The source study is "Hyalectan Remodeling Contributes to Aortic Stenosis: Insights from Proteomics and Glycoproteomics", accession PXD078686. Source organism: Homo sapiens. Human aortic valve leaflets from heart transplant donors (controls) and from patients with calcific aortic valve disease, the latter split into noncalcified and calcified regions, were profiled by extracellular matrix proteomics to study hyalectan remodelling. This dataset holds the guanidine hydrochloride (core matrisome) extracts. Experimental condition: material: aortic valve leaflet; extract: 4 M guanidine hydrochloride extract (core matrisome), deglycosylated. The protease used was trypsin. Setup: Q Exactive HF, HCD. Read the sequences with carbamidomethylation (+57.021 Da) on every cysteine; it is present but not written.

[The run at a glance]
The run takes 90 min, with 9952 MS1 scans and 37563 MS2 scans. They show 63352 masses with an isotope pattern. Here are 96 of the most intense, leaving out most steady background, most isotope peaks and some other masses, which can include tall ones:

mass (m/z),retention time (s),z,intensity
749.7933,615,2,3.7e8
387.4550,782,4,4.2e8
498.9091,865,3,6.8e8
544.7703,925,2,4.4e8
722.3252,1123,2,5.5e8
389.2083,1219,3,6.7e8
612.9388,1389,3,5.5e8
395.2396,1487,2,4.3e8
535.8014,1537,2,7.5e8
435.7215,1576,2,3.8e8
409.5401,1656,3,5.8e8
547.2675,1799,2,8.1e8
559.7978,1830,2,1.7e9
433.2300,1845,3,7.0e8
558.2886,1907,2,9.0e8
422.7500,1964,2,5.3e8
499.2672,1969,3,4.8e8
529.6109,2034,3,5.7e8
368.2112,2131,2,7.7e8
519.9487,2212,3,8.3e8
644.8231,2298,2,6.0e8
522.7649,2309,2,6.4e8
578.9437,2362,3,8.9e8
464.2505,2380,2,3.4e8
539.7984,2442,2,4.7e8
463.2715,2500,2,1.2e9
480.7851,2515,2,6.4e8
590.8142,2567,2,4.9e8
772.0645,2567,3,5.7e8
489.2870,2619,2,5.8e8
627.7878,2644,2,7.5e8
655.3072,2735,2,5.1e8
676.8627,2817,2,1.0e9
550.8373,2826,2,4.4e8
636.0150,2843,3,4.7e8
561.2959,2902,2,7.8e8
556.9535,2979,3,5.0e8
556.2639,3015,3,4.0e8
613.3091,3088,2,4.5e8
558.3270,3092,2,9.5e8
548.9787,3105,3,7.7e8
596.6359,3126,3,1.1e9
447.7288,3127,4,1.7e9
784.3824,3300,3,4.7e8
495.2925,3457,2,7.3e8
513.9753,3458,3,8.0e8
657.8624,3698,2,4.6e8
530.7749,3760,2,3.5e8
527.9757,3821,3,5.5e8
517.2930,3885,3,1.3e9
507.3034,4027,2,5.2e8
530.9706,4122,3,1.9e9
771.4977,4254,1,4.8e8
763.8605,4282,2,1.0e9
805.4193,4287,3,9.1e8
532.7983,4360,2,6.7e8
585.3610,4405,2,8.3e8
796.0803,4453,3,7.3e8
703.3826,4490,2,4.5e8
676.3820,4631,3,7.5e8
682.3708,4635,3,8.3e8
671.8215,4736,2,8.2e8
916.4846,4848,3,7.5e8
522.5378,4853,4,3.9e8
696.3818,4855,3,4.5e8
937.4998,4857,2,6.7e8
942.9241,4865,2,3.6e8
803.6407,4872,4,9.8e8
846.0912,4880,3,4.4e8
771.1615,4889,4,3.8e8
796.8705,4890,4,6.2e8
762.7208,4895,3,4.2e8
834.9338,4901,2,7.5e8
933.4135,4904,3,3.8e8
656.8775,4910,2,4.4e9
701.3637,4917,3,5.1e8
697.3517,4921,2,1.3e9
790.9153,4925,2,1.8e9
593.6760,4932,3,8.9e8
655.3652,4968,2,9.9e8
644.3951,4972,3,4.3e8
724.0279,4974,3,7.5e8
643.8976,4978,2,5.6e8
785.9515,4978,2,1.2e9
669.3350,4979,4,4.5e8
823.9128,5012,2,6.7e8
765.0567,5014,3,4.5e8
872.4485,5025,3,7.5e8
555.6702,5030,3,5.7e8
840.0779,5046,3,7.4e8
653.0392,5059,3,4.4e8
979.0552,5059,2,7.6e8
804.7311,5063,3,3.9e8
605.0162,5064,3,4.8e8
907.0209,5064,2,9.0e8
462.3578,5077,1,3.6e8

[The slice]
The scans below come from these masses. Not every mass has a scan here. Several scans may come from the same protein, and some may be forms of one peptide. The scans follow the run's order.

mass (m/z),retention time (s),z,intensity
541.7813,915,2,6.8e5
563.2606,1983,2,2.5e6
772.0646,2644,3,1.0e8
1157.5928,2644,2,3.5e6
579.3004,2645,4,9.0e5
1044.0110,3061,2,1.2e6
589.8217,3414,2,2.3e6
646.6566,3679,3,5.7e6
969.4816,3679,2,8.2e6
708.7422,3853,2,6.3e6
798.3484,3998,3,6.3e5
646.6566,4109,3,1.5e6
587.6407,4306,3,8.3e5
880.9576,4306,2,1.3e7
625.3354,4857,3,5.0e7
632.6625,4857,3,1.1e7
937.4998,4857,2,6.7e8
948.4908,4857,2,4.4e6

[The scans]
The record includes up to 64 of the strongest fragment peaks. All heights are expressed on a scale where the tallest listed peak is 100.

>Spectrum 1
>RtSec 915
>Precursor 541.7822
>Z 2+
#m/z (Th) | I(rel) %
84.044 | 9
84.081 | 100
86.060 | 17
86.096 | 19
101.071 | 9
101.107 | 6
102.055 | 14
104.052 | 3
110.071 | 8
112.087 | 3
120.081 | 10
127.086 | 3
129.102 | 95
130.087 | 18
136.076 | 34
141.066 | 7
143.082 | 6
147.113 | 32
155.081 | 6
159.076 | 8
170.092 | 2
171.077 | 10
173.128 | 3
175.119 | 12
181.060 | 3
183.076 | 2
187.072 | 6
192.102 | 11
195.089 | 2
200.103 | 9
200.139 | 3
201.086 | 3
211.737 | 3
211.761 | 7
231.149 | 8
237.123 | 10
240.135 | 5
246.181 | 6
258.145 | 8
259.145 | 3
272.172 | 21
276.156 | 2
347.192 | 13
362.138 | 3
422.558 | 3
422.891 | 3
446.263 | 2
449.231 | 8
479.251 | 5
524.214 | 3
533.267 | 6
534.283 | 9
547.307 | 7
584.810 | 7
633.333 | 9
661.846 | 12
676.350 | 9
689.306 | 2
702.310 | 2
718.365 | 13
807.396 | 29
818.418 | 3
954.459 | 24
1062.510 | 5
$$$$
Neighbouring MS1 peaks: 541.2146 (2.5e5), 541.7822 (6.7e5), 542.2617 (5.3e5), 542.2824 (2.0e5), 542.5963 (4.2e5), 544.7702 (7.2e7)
Annotated peaks: 84.044 immonium E-H2O, 84.081 immonium K-NH3, 101.107 a1+, 102.055 immonium E, 104.052 immonium M, 120.081 immonium F, 129.102 y1-H2O+, 130.087 y1-NH3+, 147.113 y1+, 258.145 y2-H2O+, 259.145 b2-NH3+, 276.156 y2+, 347.192 y3+, 362.138 int. MET, 446.263 y4+, 533.267 p-NH3++, 547.307 y5+, 676.350 y6+, 718.365 b6-H2O+, 807.396 b7+, 954.459 y8+
Peptide: KFMETVAEK
Assignment confidence: 0.99
Protein: Clusterin (CLU, P10909)

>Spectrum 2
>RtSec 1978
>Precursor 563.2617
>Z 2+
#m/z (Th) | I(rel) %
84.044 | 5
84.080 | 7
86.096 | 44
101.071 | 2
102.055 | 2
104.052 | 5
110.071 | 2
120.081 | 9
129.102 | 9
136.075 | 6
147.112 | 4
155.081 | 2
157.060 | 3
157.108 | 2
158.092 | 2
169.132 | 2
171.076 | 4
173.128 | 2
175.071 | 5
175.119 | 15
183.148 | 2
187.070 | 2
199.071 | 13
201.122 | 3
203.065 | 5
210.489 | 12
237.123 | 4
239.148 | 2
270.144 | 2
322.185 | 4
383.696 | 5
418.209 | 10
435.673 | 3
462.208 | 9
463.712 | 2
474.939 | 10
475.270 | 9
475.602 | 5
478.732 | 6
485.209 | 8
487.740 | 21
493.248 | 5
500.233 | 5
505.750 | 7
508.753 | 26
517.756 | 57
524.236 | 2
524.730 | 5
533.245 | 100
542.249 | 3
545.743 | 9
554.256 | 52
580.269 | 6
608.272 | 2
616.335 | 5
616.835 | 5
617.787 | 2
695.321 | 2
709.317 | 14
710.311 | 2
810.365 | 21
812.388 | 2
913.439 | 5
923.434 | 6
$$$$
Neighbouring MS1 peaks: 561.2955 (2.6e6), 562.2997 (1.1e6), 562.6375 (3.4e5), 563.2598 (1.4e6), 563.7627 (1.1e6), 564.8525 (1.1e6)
Annotated peaks: 84.044 immonium E-H2O, 86.096 immonium L/I, 102.055 immonium E, 120.081 immonium F, 157.108 y1-H2O+, 158.092 y1-NH3+, 175.071 a2+, 175.119 y1+, 203.065 b2+, 322.185 y2+, 554.256 p-H2O++, 580.269 y4+, 709.317 y5+, 810.365 y6+, 923.434 y7+
Peptide: SDLTEEEFR
Assignment confidence: 0.75
Protein: Cathepsin F (CTSF, Q9UBX1), if the peptide is right

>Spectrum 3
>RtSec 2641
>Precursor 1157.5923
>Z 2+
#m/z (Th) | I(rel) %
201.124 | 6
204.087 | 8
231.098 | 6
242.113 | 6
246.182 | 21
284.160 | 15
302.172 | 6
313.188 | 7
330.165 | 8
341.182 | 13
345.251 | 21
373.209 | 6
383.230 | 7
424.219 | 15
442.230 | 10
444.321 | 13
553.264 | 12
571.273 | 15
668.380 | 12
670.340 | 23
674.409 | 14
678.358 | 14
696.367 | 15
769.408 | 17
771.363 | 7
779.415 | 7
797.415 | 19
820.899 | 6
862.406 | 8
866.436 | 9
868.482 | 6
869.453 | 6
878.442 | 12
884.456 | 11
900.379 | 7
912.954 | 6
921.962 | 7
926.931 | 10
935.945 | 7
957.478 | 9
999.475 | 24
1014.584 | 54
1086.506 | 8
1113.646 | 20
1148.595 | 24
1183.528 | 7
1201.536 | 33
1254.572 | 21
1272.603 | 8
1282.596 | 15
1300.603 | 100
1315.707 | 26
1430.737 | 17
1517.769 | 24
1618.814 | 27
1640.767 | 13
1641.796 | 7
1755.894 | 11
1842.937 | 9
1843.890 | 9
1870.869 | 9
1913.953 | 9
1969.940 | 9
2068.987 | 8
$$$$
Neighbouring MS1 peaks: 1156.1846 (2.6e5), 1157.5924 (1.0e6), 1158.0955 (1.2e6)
Annotated peaks: 201.124 b2+, 231.098 int. TE, 242.113 int. PSG, 246.182 y2+, 284.160 b3-H2O+, 302.172 b3+, 330.165 int. VTE, 341.182 int. VPSG, 345.251 y3+, 373.209 int. TTVA, 383.230 b4-H2O+, 442.230 int. PSGVT, 444.321 y4+, 571.273 int. PSGVTE, 674.409 y6+, 678.358 b7-H2O+, 696.367 b7+, 771.363 b16++, 779.415 b8-H2O+, 797.415 b8+, 820.899 b17++, 862.406 b18-H2O++, 866.436 b9-H2O+, 878.442 y17++, 884.456 b9+, 912.954 y18-H2O++, 921.962 y18++, 926.931 b19-H2O++, 935.945 b19++, 957.478 y19++, 999.475 b10+, 1014.584 y10+, 1086.506 b11+, 1113.646 y11+, 1148.595 p-H2O++, 1183.528 b12-H2O+, 1201.536 b12+, 1272.603 a13+, 1282.596 b13-H2O+, 1300.603 b13+, 1315.707 y13+, 1430.737 y14+, 1517.769 y15+, 1618.814 y16+, 1640.767 b17+, 1755.894 y17+, 1870.869 b19+, 1913.953 y19+, 1969.940 b20+, 2068.987 b21+
Peptide: VTTVASHTSDSDVPSGVTEVVVK
Assignment confidence: 0.99
Protein: Clusterin (CLU, P10909)

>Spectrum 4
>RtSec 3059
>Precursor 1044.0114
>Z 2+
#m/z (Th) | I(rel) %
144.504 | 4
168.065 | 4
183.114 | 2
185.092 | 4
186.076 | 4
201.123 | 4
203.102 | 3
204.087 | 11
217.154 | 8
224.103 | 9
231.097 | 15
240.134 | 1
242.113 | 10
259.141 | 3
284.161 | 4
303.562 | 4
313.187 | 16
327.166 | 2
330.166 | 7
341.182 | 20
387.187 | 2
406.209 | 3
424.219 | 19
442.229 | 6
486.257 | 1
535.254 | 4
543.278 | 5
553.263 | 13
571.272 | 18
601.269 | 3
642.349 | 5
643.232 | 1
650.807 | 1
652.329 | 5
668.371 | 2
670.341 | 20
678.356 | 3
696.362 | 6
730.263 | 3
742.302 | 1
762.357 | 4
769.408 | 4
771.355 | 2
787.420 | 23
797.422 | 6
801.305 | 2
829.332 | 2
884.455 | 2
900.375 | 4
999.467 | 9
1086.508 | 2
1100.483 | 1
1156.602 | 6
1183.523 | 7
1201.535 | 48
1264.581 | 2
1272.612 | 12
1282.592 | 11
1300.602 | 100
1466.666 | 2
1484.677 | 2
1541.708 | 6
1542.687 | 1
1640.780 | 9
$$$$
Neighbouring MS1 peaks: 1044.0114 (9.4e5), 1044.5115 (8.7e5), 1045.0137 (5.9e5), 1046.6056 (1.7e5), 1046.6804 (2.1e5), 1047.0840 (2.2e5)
Relative to scan 3, this peptide measures about 227.16 Da lighter. The peaks in common include that scan's b8+, b9+, b10+, b11+, b12+, b13+, b16++ and b17+. Moved by the same mass: that scan's y4+ to 217.154 (y2+ here), y10+ to 787.420 (y8+ here).
Annotated peaks: 183.114 b2-H2O+, 185.092 int. PS, 201.123 b2+, 203.102 int. TT, 217.154 y2+, 224.103 int. PSG-H2O, 231.097 int. TE, 242.113 int. PSG, 284.161 b3-H2O+, 330.166 int. VTE, 341.182 int. VPSG, 387.187 int. GVTE, 442.229 int. PSGVT, 571.272 int. PSGVTE, 601.269 b12++, 650.807 b13++, 668.371 a7+, 678.356 b7-H2O+, 696.362 b7+, 762.357 b16-H2O++, 769.408 y8-H2O+, 771.355 b16++, 787.420 y8+, 797.422 b8+, 884.455 b9+, 999.467 b10+, 1086.508 b11+, 1183.523 b12-H2O+, 1201.535 b12+, 1272.612 y13-H2O+, 1282.592 b13-H2O+, 1300.602 b13+, 1466.666 b15-H2O+, 1484.677 b15+, 1541.708 b16+, 1640.780 b17+
Peptide: VTTVASHTSDSDVPSGVTEVV
Assignment confidence: 0.99
Protein: Clusterin (CLU, P10909)

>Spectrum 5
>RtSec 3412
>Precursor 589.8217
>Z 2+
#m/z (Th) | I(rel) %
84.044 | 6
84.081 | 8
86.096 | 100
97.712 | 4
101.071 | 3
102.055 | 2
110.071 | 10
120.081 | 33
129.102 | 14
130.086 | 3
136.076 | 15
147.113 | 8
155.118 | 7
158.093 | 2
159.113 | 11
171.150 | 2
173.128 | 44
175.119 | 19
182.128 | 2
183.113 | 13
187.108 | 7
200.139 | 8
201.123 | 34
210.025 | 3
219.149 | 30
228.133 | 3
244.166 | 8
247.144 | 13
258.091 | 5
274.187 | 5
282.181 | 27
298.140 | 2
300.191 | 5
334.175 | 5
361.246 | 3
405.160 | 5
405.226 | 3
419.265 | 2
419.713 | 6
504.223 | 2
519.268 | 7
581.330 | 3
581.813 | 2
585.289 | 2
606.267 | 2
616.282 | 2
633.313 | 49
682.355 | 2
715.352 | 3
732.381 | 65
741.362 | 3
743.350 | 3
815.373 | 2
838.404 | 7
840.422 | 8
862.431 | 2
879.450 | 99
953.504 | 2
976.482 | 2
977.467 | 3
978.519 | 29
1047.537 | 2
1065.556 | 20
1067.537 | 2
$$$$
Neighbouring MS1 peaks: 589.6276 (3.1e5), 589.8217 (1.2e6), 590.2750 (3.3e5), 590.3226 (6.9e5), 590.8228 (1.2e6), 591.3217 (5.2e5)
Annotated peaks: 86.096 immonium L/I, 120.081 immonium F, 158.093 y1-NH3+, 159.113 int. SV-CO, 173.128 a2+, 175.119 y1+, 183.113 b2-H2O+, 187.108 int. SV, 201.123 b2+, 219.149 int. VF-CO, 247.144 int. VF, 274.187 y2+, 282.181 b3-H2O+, 300.191 b3+, 334.175 int. SVF, 405.226 y3+, 519.268 y4+, 616.282 y5-NH3+, 633.313 y5+, 715.352 y6-NH3+, 732.381 y6+, 862.431 y7-NH3+, 879.450 y7+, 978.519 y8+, 1047.537 y9-H2O+, 1065.556 y9+
Peptide: LSVFVNNMVR
Assignment confidence: 0.99
Protein: Cathepsin F (CTSF, Q9UBX1)

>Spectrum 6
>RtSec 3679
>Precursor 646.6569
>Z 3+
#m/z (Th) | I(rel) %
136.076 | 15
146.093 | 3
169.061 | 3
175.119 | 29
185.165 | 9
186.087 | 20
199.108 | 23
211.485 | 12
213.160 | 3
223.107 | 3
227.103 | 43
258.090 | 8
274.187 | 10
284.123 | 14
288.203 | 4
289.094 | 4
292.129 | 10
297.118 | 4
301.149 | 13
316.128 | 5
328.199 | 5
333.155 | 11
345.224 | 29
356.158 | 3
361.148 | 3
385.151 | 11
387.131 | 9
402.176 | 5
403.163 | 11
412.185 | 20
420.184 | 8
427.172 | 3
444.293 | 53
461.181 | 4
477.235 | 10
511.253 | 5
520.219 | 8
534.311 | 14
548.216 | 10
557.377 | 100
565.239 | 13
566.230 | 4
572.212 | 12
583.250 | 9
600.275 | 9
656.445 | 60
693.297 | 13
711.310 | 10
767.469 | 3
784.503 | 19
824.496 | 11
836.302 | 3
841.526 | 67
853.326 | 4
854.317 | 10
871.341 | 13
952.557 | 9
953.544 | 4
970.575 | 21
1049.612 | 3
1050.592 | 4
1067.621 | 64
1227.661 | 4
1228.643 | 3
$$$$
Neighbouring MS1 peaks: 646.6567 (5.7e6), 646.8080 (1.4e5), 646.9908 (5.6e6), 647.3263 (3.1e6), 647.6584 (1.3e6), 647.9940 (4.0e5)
Annotated peaks: 136.076 immonium Y, 169.061 b2-NH3+, 175.119 y1+, 185.165 int. VI-CO, 186.087 b2+, 199.108 int. PQ[+0.9840]-CO, 213.160 int. VI, 227.103 int. PQ[+0.9840], 258.090 int. CP, 274.187 y2+, 284.123 int. PQ[+0.9840]G, 289.094 int. QC, 292.129 int. YQ, 316.128 b3-NH3+, 328.199 y3-NH3+, 333.155 b3+, 345.224 y3+, 387.131 int. CPQ[+0.9840], 402.176 b4-H2O+, 403.163 b4-NH3+, 412.185 int. PQ[+0.9840]GQ, 420.184 b4+, 444.293 y4+, 511.253 int. PQ[+0.9840]GQV, 534.311 y10++, 557.377 y5+, 565.239 b5-H2O+, 566.230 b5-NH3+, 583.250 b5+, 656.445 y6+, 693.297 b6-H2O+, 711.310 b6+, 784.503 y7+, 824.496 y8-NH3+, 841.526 y8+, 853.326 b7-H2O+, 854.317 b7-NH3+, 871.341 b7+, 953.544 y9-NH3+, 970.575 y9+, 1050.592 y10-NH3+, 1067.621 y10+, 1227.661 y11+
Peptide: QGFSYQCPQ[+0.9840]GQVIVAVR
Assignment confidence: 0.99
Protein: Dermatopontin (DPT, Q07507)

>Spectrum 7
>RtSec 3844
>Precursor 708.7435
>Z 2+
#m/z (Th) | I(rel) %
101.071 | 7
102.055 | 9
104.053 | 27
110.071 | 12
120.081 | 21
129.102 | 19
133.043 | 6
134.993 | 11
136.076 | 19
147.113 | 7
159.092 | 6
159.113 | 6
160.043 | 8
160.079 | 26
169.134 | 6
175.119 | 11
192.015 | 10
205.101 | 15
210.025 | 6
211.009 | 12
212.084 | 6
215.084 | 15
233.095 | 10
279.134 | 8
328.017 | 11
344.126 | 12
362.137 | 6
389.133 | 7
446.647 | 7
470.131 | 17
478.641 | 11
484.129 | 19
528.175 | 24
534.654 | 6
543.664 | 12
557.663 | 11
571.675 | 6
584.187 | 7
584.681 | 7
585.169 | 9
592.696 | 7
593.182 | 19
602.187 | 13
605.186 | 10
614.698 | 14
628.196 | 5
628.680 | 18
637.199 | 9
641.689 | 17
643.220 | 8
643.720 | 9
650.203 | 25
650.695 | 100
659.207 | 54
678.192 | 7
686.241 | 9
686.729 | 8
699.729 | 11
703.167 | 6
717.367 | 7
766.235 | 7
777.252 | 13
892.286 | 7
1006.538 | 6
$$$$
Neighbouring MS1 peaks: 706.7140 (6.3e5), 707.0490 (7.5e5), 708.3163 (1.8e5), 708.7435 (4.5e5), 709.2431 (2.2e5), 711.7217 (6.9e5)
Annotated peaks: 102.055 immonium E, 104.053 immonium M, 120.081 immonium F, 133.043 immonium C(cam), 136.076 immonium Y, 205.101 a2+, 215.084 b2-H2O+, 233.095 b2+, 344.126 b3-H2O+, 362.137 b3+, 699.729 p-H2O++, 777.252 y6+, 892.286 y7+
Peptide: MTEYDCEFANV, carrying a calcium ion in place of two protons (+37.947 Da) at an undetermined site
Assignment confidence: 0.40
Protein: Dermatopontin (DPT, Q07507), if the peptide is right

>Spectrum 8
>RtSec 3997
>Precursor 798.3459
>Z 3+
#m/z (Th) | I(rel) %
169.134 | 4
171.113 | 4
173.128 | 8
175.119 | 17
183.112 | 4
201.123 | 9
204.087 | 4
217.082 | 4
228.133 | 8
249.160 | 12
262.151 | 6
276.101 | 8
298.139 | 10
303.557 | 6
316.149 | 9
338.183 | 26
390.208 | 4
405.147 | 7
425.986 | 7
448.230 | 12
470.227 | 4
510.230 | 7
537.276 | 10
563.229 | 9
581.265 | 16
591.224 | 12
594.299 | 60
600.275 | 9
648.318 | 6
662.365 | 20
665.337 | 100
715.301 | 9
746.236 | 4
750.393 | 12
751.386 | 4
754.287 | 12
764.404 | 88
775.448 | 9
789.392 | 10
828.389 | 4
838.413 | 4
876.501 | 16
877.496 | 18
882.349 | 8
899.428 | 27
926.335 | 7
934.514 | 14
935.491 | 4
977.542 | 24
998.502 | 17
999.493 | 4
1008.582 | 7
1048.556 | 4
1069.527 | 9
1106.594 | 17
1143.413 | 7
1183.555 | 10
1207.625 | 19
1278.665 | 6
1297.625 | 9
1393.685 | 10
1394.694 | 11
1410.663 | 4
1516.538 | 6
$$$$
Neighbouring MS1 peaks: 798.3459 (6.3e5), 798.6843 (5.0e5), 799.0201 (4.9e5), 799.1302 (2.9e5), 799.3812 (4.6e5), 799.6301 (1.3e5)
Annotated peaks: 171.113 int. GL, 175.119 y1+, 228.133 int. VAG, 262.151 y2+, 276.101 b3+, 390.208 y3+, 405.147 b4+, 537.276 y4+, 563.229 a5+, 591.224 b5+, 594.299 y5+, 648.318 y6-NH3+, 665.337 y6+, 754.287 b6+, 764.404 y7+, 877.496 y8+, 882.349 b7+, 934.514 y9+, 1048.556 y10+, 1143.413 b9+, 1410.663 y13+, 1516.538 b13+
Peptide: AGM[+15.9949]EWYQTCSN[+0.9840]NGLVAGFQSR
Assignment confidence: 0.80
Other contenders: AGM[+15.9949]EWYQTCSNN[+0.9840]GLVAGFQSR - 0.15
The site of the modification is ambiguous.
Protein: Dermatopontin (DPT, Q07507)

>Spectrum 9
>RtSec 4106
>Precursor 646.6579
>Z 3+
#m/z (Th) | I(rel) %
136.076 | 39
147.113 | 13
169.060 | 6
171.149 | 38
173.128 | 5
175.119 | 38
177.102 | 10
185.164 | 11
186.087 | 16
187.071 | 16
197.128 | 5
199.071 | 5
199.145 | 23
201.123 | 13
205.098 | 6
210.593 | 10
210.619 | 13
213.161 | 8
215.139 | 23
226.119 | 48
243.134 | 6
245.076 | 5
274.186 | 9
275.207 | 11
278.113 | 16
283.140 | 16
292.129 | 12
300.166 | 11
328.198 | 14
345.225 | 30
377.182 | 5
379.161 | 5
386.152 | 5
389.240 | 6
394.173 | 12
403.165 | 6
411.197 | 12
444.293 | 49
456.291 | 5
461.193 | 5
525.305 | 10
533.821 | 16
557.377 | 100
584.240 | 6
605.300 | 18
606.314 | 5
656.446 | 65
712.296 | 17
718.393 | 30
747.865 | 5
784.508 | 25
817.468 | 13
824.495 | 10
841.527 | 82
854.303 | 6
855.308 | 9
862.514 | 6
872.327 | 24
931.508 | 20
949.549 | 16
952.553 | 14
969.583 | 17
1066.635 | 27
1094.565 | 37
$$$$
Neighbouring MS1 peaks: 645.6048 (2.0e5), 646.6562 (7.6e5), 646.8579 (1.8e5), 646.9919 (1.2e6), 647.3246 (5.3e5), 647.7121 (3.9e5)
Same precursor as scan 6, but 7 min later. A modification may sit on another residue here, which would move the fragments between the two sites. The peaks in common include that scan's y1+, y2+, y3+, y4+, y5+, y6+, y7+ and y8+.
Annotated peaks: 136.076 immonium Y, 169.060 b2-H2O+, 175.119 y1+, 177.102 int. GF-CO, 185.164 int. VI-CO, 186.087 int. QG, 187.071 b2+, 205.098 int. GF, 213.161 int. VI, 226.119 int. PQ, 274.186 y2+, 283.140 int. PQG, 292.129 int. YQ, 328.198 y3-NH3+, 345.225 y3+, 379.161 int. SYQ, 386.152 int. QCP, 403.165 b4-H2O+, 411.197 int. PQGQ, 444.293 y4+, 525.305 y10-NH3++, 533.821 y10++, 557.377 y5+, 584.240 b5+, 656.446 y6+, 712.296 b6+, 784.508 y7+, 824.495 y8-NH3+, 841.527 y8+, 855.308 b7-NH3+, 872.327 b7+, 952.553 y9-NH3+, 969.583 y9+, 1066.635 y10+
Peptide: Q[+0.9840]GFSYQCPQGQVIVAVR
Assignment confidence: 0.70
Other contenders: QGFSYQ[+0.9840]CPQGQVIVAVR - 0.25
The site of the modification is ambiguous.
Protein: Dermatopontin (DPT, Q07507)

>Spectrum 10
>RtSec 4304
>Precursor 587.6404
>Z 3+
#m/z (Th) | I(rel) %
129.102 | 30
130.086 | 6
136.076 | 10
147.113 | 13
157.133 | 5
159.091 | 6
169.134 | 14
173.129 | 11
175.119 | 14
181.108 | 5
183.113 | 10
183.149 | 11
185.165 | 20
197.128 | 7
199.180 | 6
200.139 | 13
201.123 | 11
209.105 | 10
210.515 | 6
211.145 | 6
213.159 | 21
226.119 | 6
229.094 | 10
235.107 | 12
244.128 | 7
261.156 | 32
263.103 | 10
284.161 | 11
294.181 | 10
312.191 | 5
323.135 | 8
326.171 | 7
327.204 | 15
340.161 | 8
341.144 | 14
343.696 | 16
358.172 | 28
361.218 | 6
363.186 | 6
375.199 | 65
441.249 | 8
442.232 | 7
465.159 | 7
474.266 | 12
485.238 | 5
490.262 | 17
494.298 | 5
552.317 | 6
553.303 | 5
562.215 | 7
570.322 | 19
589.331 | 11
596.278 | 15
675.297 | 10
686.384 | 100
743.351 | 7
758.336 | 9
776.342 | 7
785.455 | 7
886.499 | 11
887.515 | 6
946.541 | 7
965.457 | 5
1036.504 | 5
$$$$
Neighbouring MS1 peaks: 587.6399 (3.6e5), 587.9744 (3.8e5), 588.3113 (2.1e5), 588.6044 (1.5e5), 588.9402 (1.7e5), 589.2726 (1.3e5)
Annotated peaks: 175.119 y1+, 235.107 a2+, 263.103 b2+, 294.181 int. PIT-H2O, 312.191 int. PIT, 326.171 int. DPI, 343.696 y6++, 361.218 y3+, 465.159 b4+, 490.262 y4+, 562.215 b5+, 589.331 y5+, 675.297 b6+, 686.384 y6+, 758.336 b7-H2O+, 776.342 b7+, 785.455 y7+, 886.499 y8+
Peptide: FDSDPITVTVPVEVSR
Assignment confidence: 0.99
Protein: Clusterin (CLU, P10909)

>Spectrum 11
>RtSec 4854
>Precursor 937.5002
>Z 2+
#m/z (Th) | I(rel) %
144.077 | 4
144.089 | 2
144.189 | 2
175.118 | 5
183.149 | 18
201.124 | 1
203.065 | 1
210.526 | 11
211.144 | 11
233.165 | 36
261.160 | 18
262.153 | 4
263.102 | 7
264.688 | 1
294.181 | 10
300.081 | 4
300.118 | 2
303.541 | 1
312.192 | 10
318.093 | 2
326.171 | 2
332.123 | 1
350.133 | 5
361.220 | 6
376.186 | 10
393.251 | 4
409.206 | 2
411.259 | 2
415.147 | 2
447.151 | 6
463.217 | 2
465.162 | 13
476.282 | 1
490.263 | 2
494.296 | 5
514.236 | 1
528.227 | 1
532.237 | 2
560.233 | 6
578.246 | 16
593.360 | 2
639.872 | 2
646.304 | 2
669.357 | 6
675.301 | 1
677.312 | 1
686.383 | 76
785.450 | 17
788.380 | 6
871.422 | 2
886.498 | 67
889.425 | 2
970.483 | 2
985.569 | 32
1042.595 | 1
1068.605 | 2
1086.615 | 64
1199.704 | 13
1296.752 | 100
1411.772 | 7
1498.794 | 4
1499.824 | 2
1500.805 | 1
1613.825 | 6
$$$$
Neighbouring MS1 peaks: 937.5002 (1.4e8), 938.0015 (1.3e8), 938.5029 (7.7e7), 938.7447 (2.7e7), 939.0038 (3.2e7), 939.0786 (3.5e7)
Relative to scan 10, the neutral mass is about 113.09 Da heavier. The peaks in common include scan 10's y1+, y3+, y4+, y6+, y7+ and y8+. Moved by the same mass: scan 10's b2+ to 376.186 (b3+ here), b4+ to 578.246 (b5+ here), b5+ to 675.301 (b6+ here), b6+ to 788.380 (b7+ here), b7+ to 889.425 (b8+ here).
Annotated peaks: 175.118 y1+, 183.149 int. PI-CO, 201.124 int. TV, 203.065 int. DS, 211.144 int. PI, 233.165 a2+, 261.160 b2+, 262.153 y2+, 263.102 int. FD, 294.181 int. PIT-H2O, 300.081 int. DSD-H2O, 300.118 int. SDP, 312.192 int. PIT, 318.093 int. DSD, 326.171 int. DPI, 332.123 int. FDS-H2O, 350.133 int. FDS, 361.220 y3+, 376.186 b3+, 411.259 int. PITV, 415.147 int. DSDP, 463.217 b4+, 465.162 int. FDSD, 490.263 y4+, 560.233 b5-H2O+, 578.246 b5+, 639.872 y12-H2O++, 669.357 y6-NH3+, 675.301 b6+, 686.383 y6+, 785.450 y7+, 788.380 b7+, 871.422 b8-H2O+, 886.498 y8+, 889.425 b8+, 970.483 b9-H2O+, 985.569 y9+, 1068.605 y10-H2O+, 1086.615 y10+, 1199.704 y11+, 1296.752 y12+, 1411.772 y13+, 1498.794 y14+, 1613.825 y15+
Peptide: LFDSDPITVTVPVEVSR
Assignment confidence: 0.99
Protein: Clusterin (CLU, P10909)

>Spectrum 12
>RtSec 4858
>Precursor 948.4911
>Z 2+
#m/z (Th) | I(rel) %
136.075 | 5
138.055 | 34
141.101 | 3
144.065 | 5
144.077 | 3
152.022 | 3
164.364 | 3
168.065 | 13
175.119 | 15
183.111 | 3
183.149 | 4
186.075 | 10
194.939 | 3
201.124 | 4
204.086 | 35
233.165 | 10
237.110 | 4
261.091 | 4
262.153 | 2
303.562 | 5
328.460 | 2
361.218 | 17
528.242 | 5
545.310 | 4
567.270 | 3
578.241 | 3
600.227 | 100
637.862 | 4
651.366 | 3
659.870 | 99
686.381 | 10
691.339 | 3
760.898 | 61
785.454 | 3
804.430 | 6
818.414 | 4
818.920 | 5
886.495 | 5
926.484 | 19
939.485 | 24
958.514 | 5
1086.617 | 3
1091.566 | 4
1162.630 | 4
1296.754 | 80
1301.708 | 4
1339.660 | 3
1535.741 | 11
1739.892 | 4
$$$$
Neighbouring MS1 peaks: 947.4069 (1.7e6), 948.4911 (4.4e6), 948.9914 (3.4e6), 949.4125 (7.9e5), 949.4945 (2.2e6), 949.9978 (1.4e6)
Against scan 11, the neutral mass is about 21.98 Da heavier. The peaks in common include that scan's y1+, y2+, y3+, y6+, y7+, y8+, y10+ and y12+. Moved by the same mass: that scan's b5+ to 600.227.
Annotated peaks: 175.119 y1+, 183.111 int. TV-H2O, 201.124 int. TV, 233.165 a2+, 262.153 y2+, 361.218 y3+, 600.227 b5+, 686.381 y6+, 785.454 y7+, 818.414 y15++, 818.920 y15++ 13C, 886.495 y8+, 939.485 p-H2O++, 1086.617 y10+, 1296.754 y12+, 1535.741 b14+
Peptide: LFDSDPITVTVPVEVSR + a sodium ion in place of a proton (+21.982 Da) (site open)
Assignment confidence: 0.90
Protein: Clusterin (CLU, P10909)

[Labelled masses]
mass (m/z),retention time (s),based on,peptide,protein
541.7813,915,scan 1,KFMETVAEK,CLU
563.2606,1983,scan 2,SDLTEEEFR (uncertain),"CTSF, if the peptide is right"
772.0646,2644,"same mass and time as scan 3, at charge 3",VTTVASHTSDSDVPSGVTEVVVK,CLU
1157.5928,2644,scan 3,VTTVASHTSDSDVPSGVTEVVVK,CLU
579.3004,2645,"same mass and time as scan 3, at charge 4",VTTVASHTSDSDVPSGVTEVVVK,CLU
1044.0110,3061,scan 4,VTTVASHTSDSDVPSGVTEVV,CLU
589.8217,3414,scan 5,LSVFVNNMVR,CTSF
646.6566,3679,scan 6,QGFSYQCPQ[+0.9840]GQVIVAVR,DPT
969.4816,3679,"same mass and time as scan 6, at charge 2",QGFSYQCPQ[+0.9840]GQVIVAVR,DPT
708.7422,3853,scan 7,MTEYDCEFANV + a calcium ion in place of two protons (+37.947 Da) (site open) (only a guess),"DPT, if the peptide is right"
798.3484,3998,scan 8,AGM[+15.9949]EWYQTCSN[+0.9840]NGLVAGFQSR (site uncertain),DPT
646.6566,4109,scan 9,Q[+0.9840]GFSYQCPQGQVIVAVR (site uncertain),DPT
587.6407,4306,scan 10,FDSDPITVTVPVEVSR,CLU
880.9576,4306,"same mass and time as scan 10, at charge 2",FDSDPITVTVPVEVSR,CLU
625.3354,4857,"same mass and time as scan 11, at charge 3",LFDSDPITVTVPVEVSR,CLU
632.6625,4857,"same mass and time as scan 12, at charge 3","LFDSDPITVTVPVEVSR, carrying a sodium ion in place of a proton (+21.982 Da) at an undetermined site",CLU
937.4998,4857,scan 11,LFDSDPITVTVPVEVSR,CLU
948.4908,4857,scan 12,LFDSDPITVTVPVEVSR with a sodium ion in place of a proton (+21.982 Da); the site is not settled,CLU

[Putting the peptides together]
- Scans 1, 3, 4, 10, 11 and 12: 5 peptides of Clusterin (CLU, P10909). These scans cover residues 386-425 and 429-437 of its 449 residues.
- Scans 6, 8 and 9: 2 peptides of Dermatopontin (DPT, Q07507). These scans cover residues 44-60 and 98-118 of its 201 residues. Scan 7 may belong here too.